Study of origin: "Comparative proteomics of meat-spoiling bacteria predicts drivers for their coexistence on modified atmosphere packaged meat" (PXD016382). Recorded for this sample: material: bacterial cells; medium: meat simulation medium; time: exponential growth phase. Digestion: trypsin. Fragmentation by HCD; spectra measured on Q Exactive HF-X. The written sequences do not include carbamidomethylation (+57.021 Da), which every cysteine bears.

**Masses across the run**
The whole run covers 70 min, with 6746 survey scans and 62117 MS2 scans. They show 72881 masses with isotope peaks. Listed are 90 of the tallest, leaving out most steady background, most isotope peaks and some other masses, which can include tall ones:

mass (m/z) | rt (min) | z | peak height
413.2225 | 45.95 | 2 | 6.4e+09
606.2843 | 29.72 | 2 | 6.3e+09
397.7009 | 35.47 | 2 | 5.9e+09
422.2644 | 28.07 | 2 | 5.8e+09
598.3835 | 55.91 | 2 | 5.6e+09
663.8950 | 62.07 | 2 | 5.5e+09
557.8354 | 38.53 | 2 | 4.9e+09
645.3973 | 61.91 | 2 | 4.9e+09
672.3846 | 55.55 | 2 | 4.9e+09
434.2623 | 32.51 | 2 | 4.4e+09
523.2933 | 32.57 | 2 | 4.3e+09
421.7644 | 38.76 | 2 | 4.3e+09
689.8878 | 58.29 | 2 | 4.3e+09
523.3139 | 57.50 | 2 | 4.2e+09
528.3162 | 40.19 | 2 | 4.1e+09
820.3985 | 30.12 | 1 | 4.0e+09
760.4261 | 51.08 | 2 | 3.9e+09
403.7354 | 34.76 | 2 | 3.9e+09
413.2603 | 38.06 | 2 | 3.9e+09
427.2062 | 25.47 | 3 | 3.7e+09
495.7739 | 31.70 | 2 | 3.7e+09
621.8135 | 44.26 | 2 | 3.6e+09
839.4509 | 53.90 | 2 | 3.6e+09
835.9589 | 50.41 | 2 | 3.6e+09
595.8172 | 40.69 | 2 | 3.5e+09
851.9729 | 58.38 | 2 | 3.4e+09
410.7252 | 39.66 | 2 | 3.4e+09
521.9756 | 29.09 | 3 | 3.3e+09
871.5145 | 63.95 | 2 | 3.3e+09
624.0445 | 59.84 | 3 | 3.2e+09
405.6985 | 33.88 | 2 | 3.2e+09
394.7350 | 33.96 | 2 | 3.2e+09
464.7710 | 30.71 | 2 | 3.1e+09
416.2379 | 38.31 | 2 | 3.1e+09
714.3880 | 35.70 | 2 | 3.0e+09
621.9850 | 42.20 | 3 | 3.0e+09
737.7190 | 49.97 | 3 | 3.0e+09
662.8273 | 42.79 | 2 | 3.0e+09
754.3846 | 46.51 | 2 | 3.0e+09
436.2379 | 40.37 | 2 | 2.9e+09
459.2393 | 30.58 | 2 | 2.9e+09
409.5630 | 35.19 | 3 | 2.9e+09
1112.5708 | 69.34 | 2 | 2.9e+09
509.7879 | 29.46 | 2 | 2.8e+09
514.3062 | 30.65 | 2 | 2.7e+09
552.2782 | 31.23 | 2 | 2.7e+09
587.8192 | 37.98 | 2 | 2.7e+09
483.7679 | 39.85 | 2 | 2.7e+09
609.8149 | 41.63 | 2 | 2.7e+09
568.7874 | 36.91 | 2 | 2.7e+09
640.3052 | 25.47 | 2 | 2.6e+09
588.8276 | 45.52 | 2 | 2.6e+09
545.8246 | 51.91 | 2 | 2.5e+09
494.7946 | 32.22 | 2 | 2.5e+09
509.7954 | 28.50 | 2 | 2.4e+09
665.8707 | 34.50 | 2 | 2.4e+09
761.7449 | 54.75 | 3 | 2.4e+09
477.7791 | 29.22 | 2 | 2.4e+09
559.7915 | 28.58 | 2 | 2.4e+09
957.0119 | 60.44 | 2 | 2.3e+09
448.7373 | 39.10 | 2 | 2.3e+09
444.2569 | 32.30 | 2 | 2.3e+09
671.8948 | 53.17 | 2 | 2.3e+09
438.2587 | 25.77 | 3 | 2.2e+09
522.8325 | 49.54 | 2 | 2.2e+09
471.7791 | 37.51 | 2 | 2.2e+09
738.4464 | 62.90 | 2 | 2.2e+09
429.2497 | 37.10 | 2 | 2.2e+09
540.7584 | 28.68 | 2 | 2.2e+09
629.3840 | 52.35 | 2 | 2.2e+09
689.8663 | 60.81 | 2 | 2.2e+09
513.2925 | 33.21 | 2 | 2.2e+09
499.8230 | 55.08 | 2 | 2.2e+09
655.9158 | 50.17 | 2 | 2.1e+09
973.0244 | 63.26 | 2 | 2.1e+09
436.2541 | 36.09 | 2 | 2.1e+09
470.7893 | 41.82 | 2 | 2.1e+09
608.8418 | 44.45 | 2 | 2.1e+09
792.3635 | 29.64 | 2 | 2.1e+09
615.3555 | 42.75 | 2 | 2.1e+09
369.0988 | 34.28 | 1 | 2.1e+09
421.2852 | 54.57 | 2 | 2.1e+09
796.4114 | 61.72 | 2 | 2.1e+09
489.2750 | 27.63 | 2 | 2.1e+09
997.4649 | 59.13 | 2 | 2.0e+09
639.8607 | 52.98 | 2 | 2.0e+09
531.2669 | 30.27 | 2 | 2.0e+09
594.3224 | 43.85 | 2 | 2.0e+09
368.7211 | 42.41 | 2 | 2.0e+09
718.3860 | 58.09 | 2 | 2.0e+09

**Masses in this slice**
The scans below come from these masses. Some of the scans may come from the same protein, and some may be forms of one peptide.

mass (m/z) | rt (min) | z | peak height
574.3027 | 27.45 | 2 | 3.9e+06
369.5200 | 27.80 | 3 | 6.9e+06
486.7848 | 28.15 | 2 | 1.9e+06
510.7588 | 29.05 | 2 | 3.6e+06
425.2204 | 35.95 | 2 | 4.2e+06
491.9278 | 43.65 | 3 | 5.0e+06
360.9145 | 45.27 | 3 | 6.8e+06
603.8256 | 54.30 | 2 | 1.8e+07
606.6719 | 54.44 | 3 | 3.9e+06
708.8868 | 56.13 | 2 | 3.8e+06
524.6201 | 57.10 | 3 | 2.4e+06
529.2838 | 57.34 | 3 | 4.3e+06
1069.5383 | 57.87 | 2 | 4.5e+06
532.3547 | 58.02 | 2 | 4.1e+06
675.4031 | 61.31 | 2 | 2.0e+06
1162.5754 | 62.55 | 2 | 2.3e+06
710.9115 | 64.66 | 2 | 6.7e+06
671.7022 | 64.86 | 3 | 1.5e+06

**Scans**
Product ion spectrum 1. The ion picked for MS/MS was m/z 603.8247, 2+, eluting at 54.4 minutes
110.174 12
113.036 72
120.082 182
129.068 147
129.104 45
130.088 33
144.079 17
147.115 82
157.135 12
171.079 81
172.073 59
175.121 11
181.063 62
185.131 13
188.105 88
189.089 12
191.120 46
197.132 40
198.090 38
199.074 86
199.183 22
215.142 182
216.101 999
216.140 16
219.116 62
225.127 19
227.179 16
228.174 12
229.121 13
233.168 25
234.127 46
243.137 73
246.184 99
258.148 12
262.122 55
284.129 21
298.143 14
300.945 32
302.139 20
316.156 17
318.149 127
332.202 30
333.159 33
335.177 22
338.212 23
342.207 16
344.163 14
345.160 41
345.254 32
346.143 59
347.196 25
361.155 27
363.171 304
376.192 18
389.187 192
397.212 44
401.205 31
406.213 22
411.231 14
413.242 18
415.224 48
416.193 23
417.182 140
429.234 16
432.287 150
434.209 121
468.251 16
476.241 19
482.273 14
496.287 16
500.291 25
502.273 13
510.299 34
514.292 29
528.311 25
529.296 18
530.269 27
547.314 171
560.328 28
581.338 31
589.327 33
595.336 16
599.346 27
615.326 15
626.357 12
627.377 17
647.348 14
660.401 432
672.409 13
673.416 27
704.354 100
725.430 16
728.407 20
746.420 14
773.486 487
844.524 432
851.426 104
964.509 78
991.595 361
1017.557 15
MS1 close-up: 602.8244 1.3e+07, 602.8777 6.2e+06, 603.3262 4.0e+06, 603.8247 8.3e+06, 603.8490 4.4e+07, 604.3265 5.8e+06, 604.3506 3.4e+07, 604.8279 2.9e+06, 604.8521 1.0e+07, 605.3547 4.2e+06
Explained peaks: y1+ = 147.115, y3+ = 347.196, y4+ = 476.241, y5+ = 589.327, y6+ = 704.354, y7+ = 851.426, y8+ = 964.509, b2+ = 243.137, y1-H2O+ = 129.104, y1-NH3+ = 130.088, y2-H2O+ = 258.148, b2-H2O+ = 225.127, b3-H2O+ = 338.212, a2+ = 215.142, immonium F = 120.082
Top hit: EILFDLEAEK
Confidence: 90%
Source protein: RDD domain-containing protein (CKN69_09645, A0A7Z8CX26)
Probably co-isolated: TNFAIIDSVVK, 2+, precursor 603.85. Ions: b2+ = 216.101, y2+ = 246.184, y3+ = 345.254, b3+ = 363.171, y4+ = 432.287, b4+ = 434.209, y5+ = 547.314, y6+ = 660.401, y7+ = 773.486, y8+ = 844.524, y9+ = 991.595

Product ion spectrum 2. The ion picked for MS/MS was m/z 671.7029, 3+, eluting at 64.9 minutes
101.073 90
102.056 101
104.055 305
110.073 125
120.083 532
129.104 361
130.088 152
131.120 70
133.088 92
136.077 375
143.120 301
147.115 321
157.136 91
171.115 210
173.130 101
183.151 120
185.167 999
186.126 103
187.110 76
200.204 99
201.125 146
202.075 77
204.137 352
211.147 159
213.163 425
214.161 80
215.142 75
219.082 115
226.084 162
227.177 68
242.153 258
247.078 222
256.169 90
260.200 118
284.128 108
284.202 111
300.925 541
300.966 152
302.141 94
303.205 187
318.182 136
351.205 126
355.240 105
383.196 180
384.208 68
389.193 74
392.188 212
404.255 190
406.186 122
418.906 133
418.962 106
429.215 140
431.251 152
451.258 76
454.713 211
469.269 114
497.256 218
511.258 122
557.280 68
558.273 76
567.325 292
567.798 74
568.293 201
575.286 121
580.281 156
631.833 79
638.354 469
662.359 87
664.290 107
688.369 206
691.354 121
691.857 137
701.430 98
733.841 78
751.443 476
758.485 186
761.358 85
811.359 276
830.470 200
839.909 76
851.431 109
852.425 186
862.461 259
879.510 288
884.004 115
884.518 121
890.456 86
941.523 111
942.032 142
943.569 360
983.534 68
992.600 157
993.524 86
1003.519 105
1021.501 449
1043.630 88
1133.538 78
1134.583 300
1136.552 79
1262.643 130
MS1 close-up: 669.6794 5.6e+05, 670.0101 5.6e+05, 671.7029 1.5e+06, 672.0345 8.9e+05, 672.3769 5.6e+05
Explained peaks: y1+ = 147.115, y2+ = 204.137, y3+ = 303.205, y4+ = 404.255, y5+ = 567.325, y6+ = 638.354, y7+ = 751.443, y8+ = 879.510, y9+ = 992.600, y15++ = 884.004, y16++ = 941.523, b2+ = 247.078, b5+ = 664.290, b6+ = 811.359, b6++ = 406.186, b7++ = 454.713, b8+ = 1021.501, b8++ = 511.258, b9+ = 1134.583, b9++ = 567.798, b10+ = 1262.643, b10++ = 631.833, b11++ = 688.369, y1-H2O+ = 129.104, y1-NH3+ = 130.088, y2-H2O+ = 186.126, y2-NH3+ = 187.110, y8-NH3+ = 862.461, y8-H2O++ = 431.251, a2+ = 219.082, int(TV-CO) = 173.130, int(PL-CO) = 183.151, int(TV) = 201.125, int(PL) = 211.147, int(LL) = 227.177, int(LQ) = 242.153, int(LLQ) = 355.240, immonium Q = 101.073, immonium M = 104.055, immonium F = 120.083, immonium Y = 136.077, y16++ isotope = 942.032
Top hit: MDFNRFPLLQLAYTVGK
Confidence: 99%
Source protein: 1-deoxy-D-xylulose 5-phosphate reductoisomerase (dxr, A0A7Z8CXP3)

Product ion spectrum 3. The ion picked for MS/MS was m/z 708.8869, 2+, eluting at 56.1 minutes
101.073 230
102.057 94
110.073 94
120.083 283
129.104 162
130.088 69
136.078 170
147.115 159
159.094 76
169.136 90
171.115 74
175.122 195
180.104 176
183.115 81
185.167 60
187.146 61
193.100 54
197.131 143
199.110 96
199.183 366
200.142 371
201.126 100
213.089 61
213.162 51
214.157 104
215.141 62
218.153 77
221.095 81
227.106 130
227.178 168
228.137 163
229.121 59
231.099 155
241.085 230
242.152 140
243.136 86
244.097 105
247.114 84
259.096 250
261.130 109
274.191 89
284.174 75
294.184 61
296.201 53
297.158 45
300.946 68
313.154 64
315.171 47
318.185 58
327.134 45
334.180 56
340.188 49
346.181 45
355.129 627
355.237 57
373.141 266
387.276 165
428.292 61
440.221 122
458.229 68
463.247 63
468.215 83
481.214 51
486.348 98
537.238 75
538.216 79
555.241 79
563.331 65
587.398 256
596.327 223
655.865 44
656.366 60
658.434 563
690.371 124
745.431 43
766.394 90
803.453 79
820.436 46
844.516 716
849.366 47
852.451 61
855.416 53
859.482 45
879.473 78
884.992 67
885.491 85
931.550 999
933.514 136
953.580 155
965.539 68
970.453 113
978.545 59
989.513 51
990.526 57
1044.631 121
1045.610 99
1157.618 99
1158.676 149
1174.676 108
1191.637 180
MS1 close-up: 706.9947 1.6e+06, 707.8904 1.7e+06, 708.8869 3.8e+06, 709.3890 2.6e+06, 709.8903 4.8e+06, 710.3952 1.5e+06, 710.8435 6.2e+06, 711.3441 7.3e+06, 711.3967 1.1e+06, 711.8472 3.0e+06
Explained peaks: y1+ = 175.122, y2+ = 274.191, y3+ = 387.276, y4+ = 486.348, y5+ = 587.398, y6+ = 658.434, y7+ = 844.516, y8+ = 931.550, y9+ = 1044.631, y10+ = 1158.676, b2+ = 259.096, b3+ = 373.141, b2-H2O+ = 241.085, b3-H2O+ = 355.129, b4-H2O+ = 468.215, a1+ = 102.057, a2+ = 231.099, int(NLS-H2O) = 297.158, int(NLS) = 315.171, immonium W = 159.094
Top hit: EENLSWATVIVR
Confidence: 99%
Source protein: RDD domain-containing protein (CKN69_09645, A0A7Z8CX26)

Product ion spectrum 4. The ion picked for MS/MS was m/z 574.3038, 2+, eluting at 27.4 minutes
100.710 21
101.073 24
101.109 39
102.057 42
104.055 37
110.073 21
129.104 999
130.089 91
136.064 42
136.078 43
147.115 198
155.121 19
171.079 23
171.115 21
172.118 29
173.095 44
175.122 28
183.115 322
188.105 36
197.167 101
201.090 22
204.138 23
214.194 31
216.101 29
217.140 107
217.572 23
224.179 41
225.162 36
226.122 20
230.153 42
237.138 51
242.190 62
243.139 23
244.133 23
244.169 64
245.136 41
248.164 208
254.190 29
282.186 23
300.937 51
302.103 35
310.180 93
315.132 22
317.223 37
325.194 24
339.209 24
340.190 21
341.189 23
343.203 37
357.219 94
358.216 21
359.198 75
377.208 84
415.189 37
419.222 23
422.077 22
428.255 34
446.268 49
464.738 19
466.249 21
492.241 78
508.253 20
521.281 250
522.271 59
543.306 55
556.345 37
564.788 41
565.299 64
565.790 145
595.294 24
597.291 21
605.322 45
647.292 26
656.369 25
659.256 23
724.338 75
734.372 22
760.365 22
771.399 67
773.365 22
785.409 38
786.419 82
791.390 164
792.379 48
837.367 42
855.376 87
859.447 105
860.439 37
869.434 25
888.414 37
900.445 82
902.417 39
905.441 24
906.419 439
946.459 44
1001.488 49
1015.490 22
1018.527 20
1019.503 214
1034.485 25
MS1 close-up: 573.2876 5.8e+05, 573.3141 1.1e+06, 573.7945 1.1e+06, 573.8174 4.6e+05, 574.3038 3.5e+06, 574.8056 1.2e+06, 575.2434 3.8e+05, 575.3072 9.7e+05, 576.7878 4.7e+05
Explained peaks: y1+ = 147.115, y2+ = 248.164, y3+ = 377.208, y5+ = 605.322, y6+ = 734.372, y7+ = 791.390, y8+ = 906.419, y9+ = 1019.503, b2+ = 242.190, b3+ = 357.219, b6+ = 656.369, b7+ = 771.399, b8+ = 900.445, b9+ = 1001.488, y1-H2O+ = 129.104, y1-NH3+ = 130.089, y2-H2O+ = 230.153, y3-H2O+ = 359.198, y8-H2O+ = 888.414, b2-H2O+ = 224.179, b2-NH3+ = 225.162, b3-H2O+ = 339.209, b3-NH3+ = 340.190, b9-H2O++ = 492.241, a1+ = 101.109, a2+ = 214.194, precursor-H2O++ = 565.299, precursor-NH3++ = 565.790, int(DGE) = 302.103, int(IDGE) = 415.189, immonium E = 102.057
Top hit: KIDGEIDETK
Confidence: 99%
Source protein: RDD domain-containing protein (CKN69_09645, A0A7Z8CX26)

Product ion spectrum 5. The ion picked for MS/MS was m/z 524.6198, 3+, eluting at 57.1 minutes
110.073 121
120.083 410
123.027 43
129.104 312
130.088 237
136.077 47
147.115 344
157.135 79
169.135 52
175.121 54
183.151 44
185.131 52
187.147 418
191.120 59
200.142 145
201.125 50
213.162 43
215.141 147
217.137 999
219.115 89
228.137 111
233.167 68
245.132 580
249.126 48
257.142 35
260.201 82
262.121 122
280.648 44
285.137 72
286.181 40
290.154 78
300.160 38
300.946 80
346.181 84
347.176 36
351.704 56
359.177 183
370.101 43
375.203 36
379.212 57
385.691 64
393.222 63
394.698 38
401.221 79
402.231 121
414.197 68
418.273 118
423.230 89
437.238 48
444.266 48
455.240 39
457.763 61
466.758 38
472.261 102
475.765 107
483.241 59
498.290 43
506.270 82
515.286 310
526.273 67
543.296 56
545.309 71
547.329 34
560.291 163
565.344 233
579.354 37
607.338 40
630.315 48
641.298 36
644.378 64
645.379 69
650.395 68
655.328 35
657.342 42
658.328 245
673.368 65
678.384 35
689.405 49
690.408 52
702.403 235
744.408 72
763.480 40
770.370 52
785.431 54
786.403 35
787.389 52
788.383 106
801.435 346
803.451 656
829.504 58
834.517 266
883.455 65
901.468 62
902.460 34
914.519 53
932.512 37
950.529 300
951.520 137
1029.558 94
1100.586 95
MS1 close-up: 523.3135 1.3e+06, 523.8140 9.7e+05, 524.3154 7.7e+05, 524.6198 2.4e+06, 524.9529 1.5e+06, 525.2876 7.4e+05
Explained peaks: y1+ = 147.115, y3+ = 423.230, y4+ = 560.291, y4++ = 280.648, y5+ = 673.368, y6+ = 744.408, y7+ = 801.435, y7++ = 401.221, y8+ = 914.519, y8++ = 457.763, y9+ = 1029.558, y10+ = 1100.586, y11++ = 607.338, b2+ = 245.132, b3+ = 359.177, b4+ = 472.261, b5+ = 543.296, b6+ = 658.328, y1-H2O+ = 129.104, y1-NH3+ = 130.088, y9-H2O++ = 506.270, b4-NH3+ = 455.240, b5-NH3+ = 526.273, b6-NH3+ = 641.298, a2+ = 217.137, a4+ = 444.266, int(LAD) = 300.160, int(GALH) = 379.212, immonium H = 110.073, immonium F = 120.083
Top hit: PFNLADIGALHFEK
Confidence: 99%
Source protein: 1-deoxy-D-xylulose 5-phosphate reductoisomerase (dxr, A0A7Z8CXP3)

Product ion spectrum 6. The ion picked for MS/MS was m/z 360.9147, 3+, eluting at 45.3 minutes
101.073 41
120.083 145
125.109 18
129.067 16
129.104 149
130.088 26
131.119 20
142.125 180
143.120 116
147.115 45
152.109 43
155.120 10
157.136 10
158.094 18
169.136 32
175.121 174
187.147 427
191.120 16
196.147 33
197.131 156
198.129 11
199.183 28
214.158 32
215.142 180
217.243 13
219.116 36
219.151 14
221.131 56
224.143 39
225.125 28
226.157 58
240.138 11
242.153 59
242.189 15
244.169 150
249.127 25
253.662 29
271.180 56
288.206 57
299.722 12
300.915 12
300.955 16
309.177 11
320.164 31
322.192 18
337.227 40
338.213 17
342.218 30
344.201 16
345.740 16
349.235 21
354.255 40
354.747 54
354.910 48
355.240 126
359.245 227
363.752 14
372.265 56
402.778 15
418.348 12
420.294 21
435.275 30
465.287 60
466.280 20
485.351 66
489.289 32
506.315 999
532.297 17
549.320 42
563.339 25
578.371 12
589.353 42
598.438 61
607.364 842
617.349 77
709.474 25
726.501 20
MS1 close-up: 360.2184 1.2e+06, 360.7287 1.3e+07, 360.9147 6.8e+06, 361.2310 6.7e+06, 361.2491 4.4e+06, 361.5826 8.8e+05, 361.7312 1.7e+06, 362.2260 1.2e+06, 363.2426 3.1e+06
Explained peaks: y1+ = 147.115, y2+ = 244.169, y3+ = 372.265, y4+ = 485.351, y5+ = 598.438, y5++ = 299.722, y6+ = 726.501, y6++ = 363.752, y7++ = 420.294, b2+ = 242.153, b3+ = 355.240, b6+ = 709.474, y1-H2O+ = 129.104, y1-NH3+ = 130.088, y2-H2O+ = 226.157, y3-H2O+ = 354.255, b2-H2O+ = 224.143, b2-NH3+ = 225.125, b3-H2O+ = 337.227, b3-NH3+ = 338.213, b4-H2O+ = 465.287, b5-H2O+ = 578.371, a1+ = 101.073, a2+ = 214.158, precursor-H2O+++ = 354.910
Top hit: QLIQLLKPK
Confidence: 99%
Source protein: 1-deoxy-D-xylulose 5-phosphate reductoisomerase (dxr, A0A7Z8CXP3)

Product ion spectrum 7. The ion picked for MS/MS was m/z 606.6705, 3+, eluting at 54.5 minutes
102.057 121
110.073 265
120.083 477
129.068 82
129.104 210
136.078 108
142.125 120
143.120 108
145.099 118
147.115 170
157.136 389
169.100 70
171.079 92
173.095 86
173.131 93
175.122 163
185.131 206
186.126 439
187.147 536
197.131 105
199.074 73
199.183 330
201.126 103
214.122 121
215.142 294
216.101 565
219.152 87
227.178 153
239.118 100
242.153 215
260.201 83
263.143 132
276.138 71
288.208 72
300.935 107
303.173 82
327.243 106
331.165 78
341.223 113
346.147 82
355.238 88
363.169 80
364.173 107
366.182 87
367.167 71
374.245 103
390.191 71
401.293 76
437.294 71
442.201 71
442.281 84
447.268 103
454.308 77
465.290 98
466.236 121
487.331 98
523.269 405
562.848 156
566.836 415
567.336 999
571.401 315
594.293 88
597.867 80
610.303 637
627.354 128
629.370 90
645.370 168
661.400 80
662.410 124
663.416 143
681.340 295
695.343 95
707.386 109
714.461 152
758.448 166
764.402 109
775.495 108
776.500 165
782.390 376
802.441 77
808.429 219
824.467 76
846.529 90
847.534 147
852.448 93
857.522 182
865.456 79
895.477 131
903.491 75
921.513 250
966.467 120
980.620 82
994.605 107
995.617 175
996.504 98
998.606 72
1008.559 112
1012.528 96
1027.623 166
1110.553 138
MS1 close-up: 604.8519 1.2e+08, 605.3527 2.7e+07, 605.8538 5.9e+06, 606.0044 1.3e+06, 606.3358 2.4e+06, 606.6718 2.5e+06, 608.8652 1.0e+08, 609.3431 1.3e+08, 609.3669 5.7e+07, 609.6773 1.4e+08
Explained peaks: y1+ = 175.122, y5+ = 523.269, y6+ = 610.303, y7+ = 681.340, y8+ = 782.390, y9+ = 895.477, y10+ = 1008.559, b2+ = 215.142, b6+ = 695.343, b7+ = 808.429, b8+ = 921.513, b2-H2O+ = 197.131, a2+ = 187.147, int(ASG) = 216.101, int(DHL) = 366.182, immonium E = 102.057, immonium H = 110.073, immonium F = 120.083
Top hit: LTEVDHLLITASGGSFR with an M+2 precursor
Confidence: 99%
Source protein: 1-deoxy-D-xylulose 5-phosphate reductoisomerase (dxr, A0A7Z8CXP3)

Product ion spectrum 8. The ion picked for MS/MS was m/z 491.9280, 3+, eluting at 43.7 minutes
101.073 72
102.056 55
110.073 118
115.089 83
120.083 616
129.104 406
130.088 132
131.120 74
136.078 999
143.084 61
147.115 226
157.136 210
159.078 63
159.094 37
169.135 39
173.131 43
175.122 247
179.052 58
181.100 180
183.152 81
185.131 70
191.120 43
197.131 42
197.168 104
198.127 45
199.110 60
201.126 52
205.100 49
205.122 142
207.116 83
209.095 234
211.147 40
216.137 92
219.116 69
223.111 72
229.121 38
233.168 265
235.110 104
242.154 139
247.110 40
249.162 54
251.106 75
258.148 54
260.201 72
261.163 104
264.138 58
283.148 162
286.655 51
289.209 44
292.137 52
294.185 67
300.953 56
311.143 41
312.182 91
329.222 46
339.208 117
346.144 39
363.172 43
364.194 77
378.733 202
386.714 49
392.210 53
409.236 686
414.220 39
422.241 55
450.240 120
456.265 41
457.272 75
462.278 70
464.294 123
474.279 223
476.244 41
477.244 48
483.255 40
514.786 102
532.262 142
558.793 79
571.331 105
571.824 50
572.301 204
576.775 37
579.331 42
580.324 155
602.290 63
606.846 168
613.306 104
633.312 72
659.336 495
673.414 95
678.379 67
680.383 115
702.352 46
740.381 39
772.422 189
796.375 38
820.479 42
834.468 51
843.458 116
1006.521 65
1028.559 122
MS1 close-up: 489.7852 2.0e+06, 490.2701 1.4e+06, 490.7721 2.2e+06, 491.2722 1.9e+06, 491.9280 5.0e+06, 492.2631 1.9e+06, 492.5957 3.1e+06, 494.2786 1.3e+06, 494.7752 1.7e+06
Explained peaks: y1+ = 175.122, y2+ = 312.182, y3+ = 409.236, y3++ = 205.122, y4+ = 572.301, y4++ = 286.655, y5+ = 659.336, y6+ = 772.422, y6++ = 386.714, y7+ = 843.458, y8+ = 1006.521, b6+ = 702.352, y3-NH3+ = 392.210, y9-H2O++ = 558.793, b2-H2O+ = 209.095, b4-H2O+ = 450.240, b5-H2O+ = 613.306, a1+ = 102.056, a2+ = 199.110, int(PIQ) = 339.208, int(QYA) = 363.172, int(LSY) = 364.194, immonium Q = 101.073, immonium H = 110.073, immonium Y = 136.078
Top hit: EPIQYALSYPHR
Confidence: 99%
Source protein: 1-deoxy-D-xylulose 5-phosphate reductoisomerase (dxr, A0A7Z8CXP3)

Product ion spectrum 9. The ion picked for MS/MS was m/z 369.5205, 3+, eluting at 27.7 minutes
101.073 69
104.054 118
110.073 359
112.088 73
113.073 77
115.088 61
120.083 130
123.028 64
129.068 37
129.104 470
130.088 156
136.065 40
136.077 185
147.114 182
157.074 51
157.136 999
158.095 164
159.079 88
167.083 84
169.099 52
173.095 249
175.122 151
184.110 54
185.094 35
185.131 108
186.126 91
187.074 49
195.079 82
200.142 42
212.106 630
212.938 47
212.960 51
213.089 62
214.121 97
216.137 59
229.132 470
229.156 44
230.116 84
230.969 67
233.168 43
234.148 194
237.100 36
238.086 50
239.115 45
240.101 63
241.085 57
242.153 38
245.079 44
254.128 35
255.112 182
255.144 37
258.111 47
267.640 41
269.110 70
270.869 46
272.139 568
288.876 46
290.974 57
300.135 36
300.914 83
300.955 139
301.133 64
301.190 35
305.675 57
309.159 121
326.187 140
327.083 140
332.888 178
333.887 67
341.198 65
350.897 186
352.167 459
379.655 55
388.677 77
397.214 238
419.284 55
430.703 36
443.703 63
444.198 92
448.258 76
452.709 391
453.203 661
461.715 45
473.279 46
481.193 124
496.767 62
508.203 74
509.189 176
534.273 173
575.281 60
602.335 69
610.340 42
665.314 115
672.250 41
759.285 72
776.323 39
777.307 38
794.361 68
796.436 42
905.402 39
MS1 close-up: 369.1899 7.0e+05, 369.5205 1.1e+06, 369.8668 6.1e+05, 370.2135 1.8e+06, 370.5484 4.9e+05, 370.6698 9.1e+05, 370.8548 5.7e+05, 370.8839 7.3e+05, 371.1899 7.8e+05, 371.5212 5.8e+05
Explained peaks: y1+ = 147.114, y2+ = 234.148, y3+ = 397.214, y4+ = 534.273, y4++ = 267.640, y5+ = 665.314, y6+ = 794.361, y7++ = 461.715, b2+ = 185.131, y1-H2O+ = 129.104, y1-NH3+ = 130.088, y2-H2O+ = 216.137, y6-H2O++ = 388.677, y7-NH3+ = 905.402, y7-H2O++ = 452.709, y7-NH3++ = 453.203, a2+ = 157.136, immonium Q = 101.073, immonium M = 104.054, immonium H = 110.073, immonium Y = 136.077
Top hit: AIQEMHYSK
Confidence: 99%
Source protein: 1-deoxy-D-xylulose 5-phosphate reductoisomerase (dxr, A0A7Z8CXP3)

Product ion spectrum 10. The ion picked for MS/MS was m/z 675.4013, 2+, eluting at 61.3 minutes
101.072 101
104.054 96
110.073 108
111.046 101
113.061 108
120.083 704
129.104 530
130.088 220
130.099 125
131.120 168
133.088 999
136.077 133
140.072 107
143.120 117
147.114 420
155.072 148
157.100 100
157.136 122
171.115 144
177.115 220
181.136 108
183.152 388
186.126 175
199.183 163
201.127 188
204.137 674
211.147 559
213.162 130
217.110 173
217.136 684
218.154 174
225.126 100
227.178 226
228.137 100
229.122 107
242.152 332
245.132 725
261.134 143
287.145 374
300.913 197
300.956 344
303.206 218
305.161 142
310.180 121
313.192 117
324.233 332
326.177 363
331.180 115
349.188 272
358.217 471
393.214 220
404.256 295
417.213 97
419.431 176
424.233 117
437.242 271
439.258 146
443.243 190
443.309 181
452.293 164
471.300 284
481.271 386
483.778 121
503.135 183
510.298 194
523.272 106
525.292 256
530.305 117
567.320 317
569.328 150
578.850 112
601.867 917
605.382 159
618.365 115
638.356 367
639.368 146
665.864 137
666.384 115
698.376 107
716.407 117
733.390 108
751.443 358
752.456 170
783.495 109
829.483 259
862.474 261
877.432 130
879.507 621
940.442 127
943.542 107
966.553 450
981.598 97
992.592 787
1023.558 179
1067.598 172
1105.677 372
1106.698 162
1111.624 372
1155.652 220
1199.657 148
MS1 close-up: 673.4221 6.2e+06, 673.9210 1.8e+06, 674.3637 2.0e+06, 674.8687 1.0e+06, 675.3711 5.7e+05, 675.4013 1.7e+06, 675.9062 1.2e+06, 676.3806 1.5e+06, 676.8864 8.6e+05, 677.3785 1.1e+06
Relative to scan 2, this peptide measures about 663.30 Da lighter. Shared peaks include that scan's y2+, y3+, y4+, y5+, y6+, y7+, y8+ and y9+.
Explained peaks: y1+ = 147.114, y2+ = 204.137, y3+ = 303.206, y4+ = 404.256, y5+ = 567.320, y6+ = 638.356, y7+ = 751.443, y8+ = 879.507, y9+ = 992.592, y10+ = 1105.677, y11++ = 601.867, b2+ = 245.132, b3+ = 358.217, b4+ = 471.300, b7+ = 783.495, y1-H2O+ = 129.104, y1-NH3+ = 130.088, y2-H2O+ = 186.126, y8-NH3+ = 862.474, a2+ = 217.136, a4+ = 443.309, int(QLA) = 313.192, int(PLL) = 324.233, int(PLLQ) = 452.293, immonium Q = 101.072, immonium F = 120.083, immonium Y = 136.077
Top hit: FPLLQLAYTVGK
Confidence: 90%
Source protein: 1-deoxy-D-xylulose 5-phosphate reductoisomerase (dxr, A0A7Z8CXP3)

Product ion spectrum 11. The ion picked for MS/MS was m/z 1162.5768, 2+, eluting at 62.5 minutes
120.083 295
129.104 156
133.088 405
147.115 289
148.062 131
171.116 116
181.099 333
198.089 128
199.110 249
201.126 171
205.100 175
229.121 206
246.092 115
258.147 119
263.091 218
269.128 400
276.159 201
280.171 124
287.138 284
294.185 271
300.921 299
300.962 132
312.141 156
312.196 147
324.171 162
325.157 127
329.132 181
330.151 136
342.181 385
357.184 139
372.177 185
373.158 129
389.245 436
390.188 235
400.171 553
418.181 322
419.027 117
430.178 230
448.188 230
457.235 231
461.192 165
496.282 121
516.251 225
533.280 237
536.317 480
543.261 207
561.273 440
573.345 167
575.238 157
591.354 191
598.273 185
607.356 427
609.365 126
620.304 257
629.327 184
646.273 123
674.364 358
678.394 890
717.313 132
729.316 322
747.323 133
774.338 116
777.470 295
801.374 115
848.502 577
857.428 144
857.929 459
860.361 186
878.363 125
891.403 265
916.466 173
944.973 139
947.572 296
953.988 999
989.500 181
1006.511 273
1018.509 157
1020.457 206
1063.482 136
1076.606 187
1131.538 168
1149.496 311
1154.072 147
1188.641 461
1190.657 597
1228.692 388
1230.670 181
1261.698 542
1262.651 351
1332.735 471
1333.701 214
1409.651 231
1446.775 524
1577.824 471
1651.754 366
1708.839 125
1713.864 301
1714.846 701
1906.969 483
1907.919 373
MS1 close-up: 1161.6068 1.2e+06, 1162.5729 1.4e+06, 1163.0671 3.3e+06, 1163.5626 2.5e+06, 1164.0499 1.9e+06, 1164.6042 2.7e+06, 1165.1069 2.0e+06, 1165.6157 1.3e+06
Explained peaks: y1+ = 147.115, y2+ = 276.159, y3+ = 389.245, y4+ = 536.317, y5+ = 607.356, y6+ = 678.394, y7+ = 777.470, y8+ = 848.502, y9+ = 947.572, y10+ = 1076.606, y11+ = 1190.657, y12+ = 1261.698, y13+ = 1332.735, y14+ = 1446.775, y15+ = 1577.824, y18+ = 1906.969, y18++ = 953.988, y19++ = 989.500, b3+ = 246.092, b5+ = 418.181, b8+ = 747.323, b9+ = 878.363, y1-H2O+ = 129.104, y2-H2O+ = 258.147, y18-H2O++ = 944.973, b4-H2O+ = 329.132, b5-H2O+ = 400.171, b7-H2O+ = 598.273, b8-H2O+ = 729.316, b9-H2O+ = 860.361, a5+ = 390.188, precursor-NH3++ = 1154.072, int(VA) = 171.116, int(PT-H2O) = 181.099, int(PT) = 199.110, int(EV-CO) = 201.126, int(EV) = 229.121, int(MM) = 263.091, int(GGTA) = 287.138, int(PTM-H2O) = 312.141, int(PTM) = 330.151, int(PTMM) = 461.192, int(PTMMN) = 575.238, immonium F = 120.083
Top hit: MGGTAPTMMNAANEVAVAAFLEK
Confidence: 99%
Source protein: 1-deoxy-D-xylulose 5-phosphate reductoisomerase (dxr, A0A7Z8CXP3)

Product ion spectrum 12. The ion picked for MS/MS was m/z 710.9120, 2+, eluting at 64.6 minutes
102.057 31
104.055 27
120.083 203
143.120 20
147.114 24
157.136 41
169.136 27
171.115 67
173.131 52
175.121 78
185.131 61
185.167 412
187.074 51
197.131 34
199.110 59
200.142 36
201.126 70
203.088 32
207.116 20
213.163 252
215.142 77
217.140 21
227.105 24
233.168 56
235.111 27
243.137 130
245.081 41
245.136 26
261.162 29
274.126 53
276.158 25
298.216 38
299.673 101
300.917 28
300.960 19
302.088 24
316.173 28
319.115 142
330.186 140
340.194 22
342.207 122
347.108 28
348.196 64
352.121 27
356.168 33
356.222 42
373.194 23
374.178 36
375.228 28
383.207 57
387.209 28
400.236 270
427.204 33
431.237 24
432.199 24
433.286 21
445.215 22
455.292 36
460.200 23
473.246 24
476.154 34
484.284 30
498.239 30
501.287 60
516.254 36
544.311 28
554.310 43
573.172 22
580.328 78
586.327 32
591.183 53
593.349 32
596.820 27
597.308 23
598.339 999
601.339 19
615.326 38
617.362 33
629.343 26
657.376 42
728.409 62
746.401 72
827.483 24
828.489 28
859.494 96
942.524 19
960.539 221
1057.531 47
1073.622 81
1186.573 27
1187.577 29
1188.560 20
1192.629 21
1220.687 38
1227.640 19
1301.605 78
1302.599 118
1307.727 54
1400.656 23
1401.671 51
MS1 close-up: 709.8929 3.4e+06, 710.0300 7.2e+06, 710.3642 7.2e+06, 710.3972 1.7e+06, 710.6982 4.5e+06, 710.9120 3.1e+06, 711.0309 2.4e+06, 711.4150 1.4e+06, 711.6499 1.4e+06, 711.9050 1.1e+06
Explained peaks: y1+ = 147.114, y2+ = 276.158, y3+ = 375.228, y5+ = 617.362, y6+ = 746.401, y7+ = 859.494, y8+ = 960.539, y9+ = 1073.622, y10+ = 1220.687, y11+ = 1307.727, b2+ = 201.126, b3+ = 348.196, y8-H2O+ = 942.524, b3-H2O+ = 330.186, a2+ = 173.131, immonium E = 102.057, immonium F = 120.083
Top hit: ISFLTIEELVEK
Confidence: 99%
Source protein: 1-deoxy-D-xylulose 5-phosphate reductoisomerase (dxr, A0A7Z8CXP3)

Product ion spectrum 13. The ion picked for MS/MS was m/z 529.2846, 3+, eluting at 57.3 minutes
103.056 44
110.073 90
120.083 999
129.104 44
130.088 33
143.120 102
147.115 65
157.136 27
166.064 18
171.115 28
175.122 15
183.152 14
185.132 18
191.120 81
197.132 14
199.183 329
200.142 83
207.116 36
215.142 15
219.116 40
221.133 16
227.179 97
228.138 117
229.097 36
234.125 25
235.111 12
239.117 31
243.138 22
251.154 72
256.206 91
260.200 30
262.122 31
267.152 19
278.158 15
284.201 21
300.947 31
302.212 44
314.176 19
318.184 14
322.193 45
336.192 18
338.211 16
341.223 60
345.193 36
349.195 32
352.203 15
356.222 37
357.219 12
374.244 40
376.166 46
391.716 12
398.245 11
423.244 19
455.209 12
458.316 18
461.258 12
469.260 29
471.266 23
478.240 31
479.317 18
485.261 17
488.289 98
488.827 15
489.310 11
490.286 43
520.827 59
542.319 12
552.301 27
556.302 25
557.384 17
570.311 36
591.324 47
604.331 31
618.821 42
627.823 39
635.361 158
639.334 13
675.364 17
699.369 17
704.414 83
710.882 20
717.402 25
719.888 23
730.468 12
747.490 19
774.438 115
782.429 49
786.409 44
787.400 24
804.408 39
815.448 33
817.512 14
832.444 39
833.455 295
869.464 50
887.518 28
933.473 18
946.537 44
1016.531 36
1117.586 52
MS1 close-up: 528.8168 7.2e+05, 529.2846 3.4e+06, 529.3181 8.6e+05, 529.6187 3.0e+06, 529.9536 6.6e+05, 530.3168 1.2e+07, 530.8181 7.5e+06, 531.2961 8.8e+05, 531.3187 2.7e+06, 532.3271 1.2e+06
Explained peaks: y1+ = 147.115, y2+ = 260.200, y3+ = 374.244, y4+ = 488.289, y5+ = 635.361, y5++ = 318.184, y6+ = 782.429, y6++ = 391.716, y7+ = 869.464, y8+ = 1016.531, y9+ = 1117.586, y10++ = 627.823, y12++ = 719.888, b2+ = 219.116, b4+ = 469.260, b5+ = 570.311, b7+ = 804.408, y1-H2O+ = 129.104, y1-NH3+ = 130.088, y3-NH3+ = 357.219, y4-NH3+ = 471.266, y10-H2O++ = 618.821, y11-H2O++ = 675.364, y12-H2O++ = 710.882, b5-H2O+ = 552.301, b6-H2O+ = 699.369, b7-H2O+ = 786.409, b8-H2O+ = 933.473, a2+ = 191.120, a5+ = 542.319, int(AI-CO) = 157.136, int(AI) = 185.132, int(NI-CO) = 200.142, int(FS-CO) = 207.116, int(NI) = 228.138, int(NN) = 229.097, int(FN-CO) = 234.125, int(FS) = 235.111, int(HT) = 239.117, int(IH) = 251.154, int(FN) = 262.122, int(AIH) = 322.193, int(IHT) = 352.203, int(FNN) = 376.166, int(AIHT) = 423.244, immonium H = 110.073, immonium F = 120.083
Top hit: FAIHTFSFFNNIK
Confidence: 99%
Source protein: 1-deoxy-D-xylulose 5-phosphate reductoisomerase (dxr, A0A7Z8CXP3)

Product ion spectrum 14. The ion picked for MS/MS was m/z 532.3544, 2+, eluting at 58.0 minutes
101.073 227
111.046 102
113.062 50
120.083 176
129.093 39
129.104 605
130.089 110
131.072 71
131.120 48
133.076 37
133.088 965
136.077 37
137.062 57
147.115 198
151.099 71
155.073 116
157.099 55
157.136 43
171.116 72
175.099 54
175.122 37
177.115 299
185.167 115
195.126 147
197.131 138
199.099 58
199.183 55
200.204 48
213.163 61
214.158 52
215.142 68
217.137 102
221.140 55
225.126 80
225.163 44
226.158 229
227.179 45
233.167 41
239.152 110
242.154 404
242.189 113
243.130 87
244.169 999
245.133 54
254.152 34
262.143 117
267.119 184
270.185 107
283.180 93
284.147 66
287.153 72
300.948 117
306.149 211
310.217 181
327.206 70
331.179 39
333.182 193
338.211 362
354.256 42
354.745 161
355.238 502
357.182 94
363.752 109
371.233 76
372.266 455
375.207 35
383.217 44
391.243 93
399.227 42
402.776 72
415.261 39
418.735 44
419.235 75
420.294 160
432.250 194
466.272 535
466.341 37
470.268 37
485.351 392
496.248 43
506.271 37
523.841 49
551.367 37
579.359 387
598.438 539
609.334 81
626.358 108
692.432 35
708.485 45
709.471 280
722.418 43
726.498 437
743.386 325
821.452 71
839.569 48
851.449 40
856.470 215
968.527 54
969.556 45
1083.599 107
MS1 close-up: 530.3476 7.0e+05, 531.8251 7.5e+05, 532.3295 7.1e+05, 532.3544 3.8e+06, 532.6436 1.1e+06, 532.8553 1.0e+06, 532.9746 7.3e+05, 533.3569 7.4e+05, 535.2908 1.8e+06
Against scan 6, the neutral mass is about 17.03 Da lighter. Shared peaks include scan 6's y1+, y2+, y3+, y4+, y5+, y6+, y6++ and y7++. Moved by the same mass: scan 6's b2+ to 225.126, b3+ to 338.211.
Explained peaks: y1+ = 147.115, y2+ = 244.169, y3+ = 372.266, y4+ = 485.351, y5+ = 598.438, y6+ = 726.498, y6++ = 363.752, y7++ = 420.294, b2+ = 225.126, b3+ = 338.211, b4+ = 466.272, b5+ = 579.359, y1-H2O+ = 129.104, y1-NH3+ = 130.089, y2-H2O+ = 226.158, y3-H2O+ = 354.256, y3-NH3+ = 355.238, y6-NH3+ = 709.471, a2+ = 197.131, a3+ = 310.217, precursor-NH3++ = 523.841, int(LI-CO) = 199.183, int(IQ-CO) = 214.158, int(LI) = 227.179, int(IQ) = 242.154, int(LK) = 242.189, immonium Q = 101.073
Top hit: [Gln->pyro-Glu]-QLIQLLKPK
Confidence: 99%
Source protein: 1-deoxy-D-xylulose 5-phosphate reductoisomerase (dxr, A0A7Z8CXP3)

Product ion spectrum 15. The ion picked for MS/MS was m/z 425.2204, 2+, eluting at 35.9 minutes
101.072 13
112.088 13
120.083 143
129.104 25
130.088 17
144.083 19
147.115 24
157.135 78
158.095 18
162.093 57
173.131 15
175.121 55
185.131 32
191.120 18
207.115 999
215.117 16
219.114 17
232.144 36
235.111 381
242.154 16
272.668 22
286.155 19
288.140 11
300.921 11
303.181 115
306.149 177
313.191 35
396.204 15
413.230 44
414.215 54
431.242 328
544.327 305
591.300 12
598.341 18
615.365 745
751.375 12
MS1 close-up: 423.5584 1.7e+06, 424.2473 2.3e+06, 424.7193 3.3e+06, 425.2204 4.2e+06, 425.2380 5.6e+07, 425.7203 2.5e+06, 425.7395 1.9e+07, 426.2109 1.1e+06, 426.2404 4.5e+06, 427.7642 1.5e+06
Explained peaks: y1+ = 147.115, y6+ = 751.375, y1-NH3+ = 130.088, immonium F = 120.083
Top hit: PNDFLDK with an M+1 precursor
Confidence: 25%
Other possibilities: other 75%
Source protein: RDD domain-containing protein (CKN69_09645, A0A7Z8CX26), if the peptide is right

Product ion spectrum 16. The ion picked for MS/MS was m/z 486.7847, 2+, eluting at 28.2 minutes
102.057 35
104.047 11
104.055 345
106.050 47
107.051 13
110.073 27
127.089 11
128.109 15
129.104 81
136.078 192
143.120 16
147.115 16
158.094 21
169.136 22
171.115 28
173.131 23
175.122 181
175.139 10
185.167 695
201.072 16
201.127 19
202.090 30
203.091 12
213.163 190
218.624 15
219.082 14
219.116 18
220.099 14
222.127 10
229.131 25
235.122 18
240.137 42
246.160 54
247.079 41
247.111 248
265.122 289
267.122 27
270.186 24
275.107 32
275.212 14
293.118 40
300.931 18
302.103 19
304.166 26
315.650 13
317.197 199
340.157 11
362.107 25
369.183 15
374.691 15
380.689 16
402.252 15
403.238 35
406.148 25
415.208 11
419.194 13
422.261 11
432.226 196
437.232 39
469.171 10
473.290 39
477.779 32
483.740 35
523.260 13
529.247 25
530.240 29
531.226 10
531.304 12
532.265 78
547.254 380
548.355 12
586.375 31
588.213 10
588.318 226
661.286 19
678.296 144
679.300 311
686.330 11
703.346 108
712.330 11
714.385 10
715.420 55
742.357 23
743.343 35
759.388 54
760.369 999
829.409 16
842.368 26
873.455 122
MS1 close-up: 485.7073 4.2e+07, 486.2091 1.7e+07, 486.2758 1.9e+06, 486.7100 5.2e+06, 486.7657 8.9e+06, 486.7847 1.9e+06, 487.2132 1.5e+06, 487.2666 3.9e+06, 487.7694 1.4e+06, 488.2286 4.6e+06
Explained peaks: y1+ = 175.122, y3+ = 402.252, y4+ = 473.290, y5+ = 586.375, y6+ = 715.420, y7++ = 422.261, y1-NH3+ = 158.094, b2-H2O+ = 240.137, b3-H2O+ = 369.183, a1+ = 102.057, precursor-H2O++ = 477.779
Top hit: EKELALNR
Confidence: 90%
Source protein: RDD domain-containing protein (CKN69_09645, A0A7Z8CX26)
Probably co-isolated: EYMDDAAR, 2+, precursor 485.71. Ions: y2+ = 246.160, b2+ = 293.118, y3+ = 317.197, y4+ = 432.226, y5+ = 547.254, y6+ = 678.296

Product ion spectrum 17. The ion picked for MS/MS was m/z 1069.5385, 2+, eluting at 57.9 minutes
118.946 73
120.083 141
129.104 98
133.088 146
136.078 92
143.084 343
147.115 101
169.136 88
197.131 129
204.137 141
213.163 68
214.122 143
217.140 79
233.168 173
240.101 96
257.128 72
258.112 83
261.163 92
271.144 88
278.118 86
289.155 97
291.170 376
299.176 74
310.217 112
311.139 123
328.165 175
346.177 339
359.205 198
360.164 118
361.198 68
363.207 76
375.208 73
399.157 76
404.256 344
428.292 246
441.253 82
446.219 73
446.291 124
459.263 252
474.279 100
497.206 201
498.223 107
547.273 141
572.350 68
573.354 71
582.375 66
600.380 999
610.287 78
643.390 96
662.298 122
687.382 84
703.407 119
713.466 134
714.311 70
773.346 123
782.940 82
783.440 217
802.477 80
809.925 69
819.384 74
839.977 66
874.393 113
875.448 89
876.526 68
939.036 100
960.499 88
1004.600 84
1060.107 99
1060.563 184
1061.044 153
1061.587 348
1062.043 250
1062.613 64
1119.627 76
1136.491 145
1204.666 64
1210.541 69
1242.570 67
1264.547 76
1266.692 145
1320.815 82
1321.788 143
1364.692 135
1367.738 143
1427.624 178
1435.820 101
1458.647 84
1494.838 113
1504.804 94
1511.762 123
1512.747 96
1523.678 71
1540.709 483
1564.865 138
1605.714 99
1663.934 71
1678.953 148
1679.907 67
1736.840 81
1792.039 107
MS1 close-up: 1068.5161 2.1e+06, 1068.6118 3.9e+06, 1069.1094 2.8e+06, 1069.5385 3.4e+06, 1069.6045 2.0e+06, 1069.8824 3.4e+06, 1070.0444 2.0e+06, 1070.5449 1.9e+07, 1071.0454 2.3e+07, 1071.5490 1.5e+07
Explained peaks: y1+ = 147.115, y6+ = 703.407, y7+ = 802.477, y11+ = 1204.666, y12+ = 1364.692, y13+ = 1511.762, b2+ = 257.128, b3+ = 328.165, y1-H2O+ = 129.104, b2-NH3+ = 240.101, b3-NH3+ = 311.139, b5-NH3+ = 497.206, b6-NH3+ = 610.287, immonium F = 120.083
Top hit: QQAADLFCDTSVVTENLVK
Confidence: 90%
Source protein: RDD domain-containing protein (CKN69_09645, A0A7Z8CX26)

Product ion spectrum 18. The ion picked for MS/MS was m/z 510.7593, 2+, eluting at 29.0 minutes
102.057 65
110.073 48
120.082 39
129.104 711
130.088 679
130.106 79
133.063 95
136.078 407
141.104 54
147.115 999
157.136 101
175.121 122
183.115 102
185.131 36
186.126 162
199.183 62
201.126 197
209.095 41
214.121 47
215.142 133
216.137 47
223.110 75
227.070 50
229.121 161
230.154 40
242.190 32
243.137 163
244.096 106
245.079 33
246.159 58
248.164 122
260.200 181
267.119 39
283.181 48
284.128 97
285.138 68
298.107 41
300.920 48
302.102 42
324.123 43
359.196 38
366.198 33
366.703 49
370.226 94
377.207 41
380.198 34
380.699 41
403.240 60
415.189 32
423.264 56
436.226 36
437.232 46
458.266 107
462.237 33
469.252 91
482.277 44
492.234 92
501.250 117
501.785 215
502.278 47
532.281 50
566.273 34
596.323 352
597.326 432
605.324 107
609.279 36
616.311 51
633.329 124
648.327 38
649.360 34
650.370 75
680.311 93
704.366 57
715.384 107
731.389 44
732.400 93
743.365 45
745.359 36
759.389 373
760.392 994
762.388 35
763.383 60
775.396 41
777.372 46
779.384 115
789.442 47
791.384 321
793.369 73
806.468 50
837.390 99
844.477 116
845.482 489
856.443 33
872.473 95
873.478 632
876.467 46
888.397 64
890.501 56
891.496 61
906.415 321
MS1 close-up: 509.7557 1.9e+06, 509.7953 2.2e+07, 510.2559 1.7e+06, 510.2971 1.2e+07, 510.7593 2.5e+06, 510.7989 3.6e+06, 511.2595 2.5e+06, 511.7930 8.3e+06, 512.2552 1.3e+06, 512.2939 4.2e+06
Explained peaks: y1+ = 147.115, y2+ = 248.164, y3+ = 377.207, y4+ = 492.234, y5+ = 605.324, y7+ = 791.384, y8+ = 906.415, b2+ = 229.121, b4+ = 415.189, y1-H2O+ = 129.104, y1-NH3+ = 130.088, y2-H2O+ = 230.154, y3-H2O+ = 359.196, y8-H2O+ = 888.397, a2+ = 201.126, precursor-H2O++ = 501.250, int(DGE) = 302.102, immonium E = 102.057, y1-H2O+ isotope = 130.106
Top hit: IDGEIDETK with an M+1 precursor
Confidence: 99%
Source protein: RDD domain-containing protein (CKN69_09645, A0A7Z8CX26)

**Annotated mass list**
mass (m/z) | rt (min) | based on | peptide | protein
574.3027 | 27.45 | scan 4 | KIDGEIDETK | RDD domain-containing protein (A0A7Z8CX26)
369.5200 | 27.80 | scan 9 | AIQEMHYSK | dxr
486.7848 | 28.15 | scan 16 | EKELALNR | RDD domain-containing protein (A0A7Z8CX26)
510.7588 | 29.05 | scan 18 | IDGEIDETK with an M+1 precursor | RDD domain-containing protein (A0A7Z8CX26)
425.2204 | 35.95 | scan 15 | PNDFLDK with an M+1 precursor (only a guess) | RDD domain-containing protein (A0A7Z8CX26), if the peptide is right
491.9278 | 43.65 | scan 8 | EPIQYALSYPHR | dxr
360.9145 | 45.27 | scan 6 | QLIQLLKPK | dxr
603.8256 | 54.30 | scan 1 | EILFDLEAEK | RDD domain-containing protein (A0A7Z8CX26)
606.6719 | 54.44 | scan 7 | LTEVDHLLITASGGSFR with an M+2 precursor | dxr
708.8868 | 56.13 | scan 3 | EENLSWATVIVR | RDD domain-containing protein (A0A7Z8CX26)
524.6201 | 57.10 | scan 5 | PFNLADIGALHFEK | dxr
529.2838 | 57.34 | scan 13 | FAIHTFSFFNNIK | dxr
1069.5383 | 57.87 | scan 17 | QQAADLFCDTSVVTENLVK | RDD domain-containing protein (A0A7Z8CX26)
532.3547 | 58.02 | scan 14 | [Gln->pyro-Glu]-QLIQLLKPK | dxr
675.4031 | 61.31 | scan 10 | FPLLQLAYTVGK | dxr
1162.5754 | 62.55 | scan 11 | MGGTAPTMMNAANEVAVAAFLEK | dxr
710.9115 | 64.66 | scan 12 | ISFLTIEELVEK | dxr
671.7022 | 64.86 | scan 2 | MDFNRFPLLQLAYTVGK | dxr

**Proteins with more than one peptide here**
- Scans 1, 3, 4, 16, 17 and 18: 6 peptides of RDD domain-containing protein (CKN69_09645, A0A7Z8CX26). These scans cover residues 9-18, 62-71, 74-81, 192-203 and 231-249 of its 257 residues. Scan 15 may belong here too.
- Scans 2, 5, 6, 7, 8, 9, 10, 11, 12, 13 and 14: 10 peptides of 1-deoxy-D-xylulose 5-phosphate reductoisomerase (dxr, A0A7Z8CXP3). These scans cover residues 28-40, 44-52, 161-177, 264-275, 283-336 and 338-358 of its 381 residues.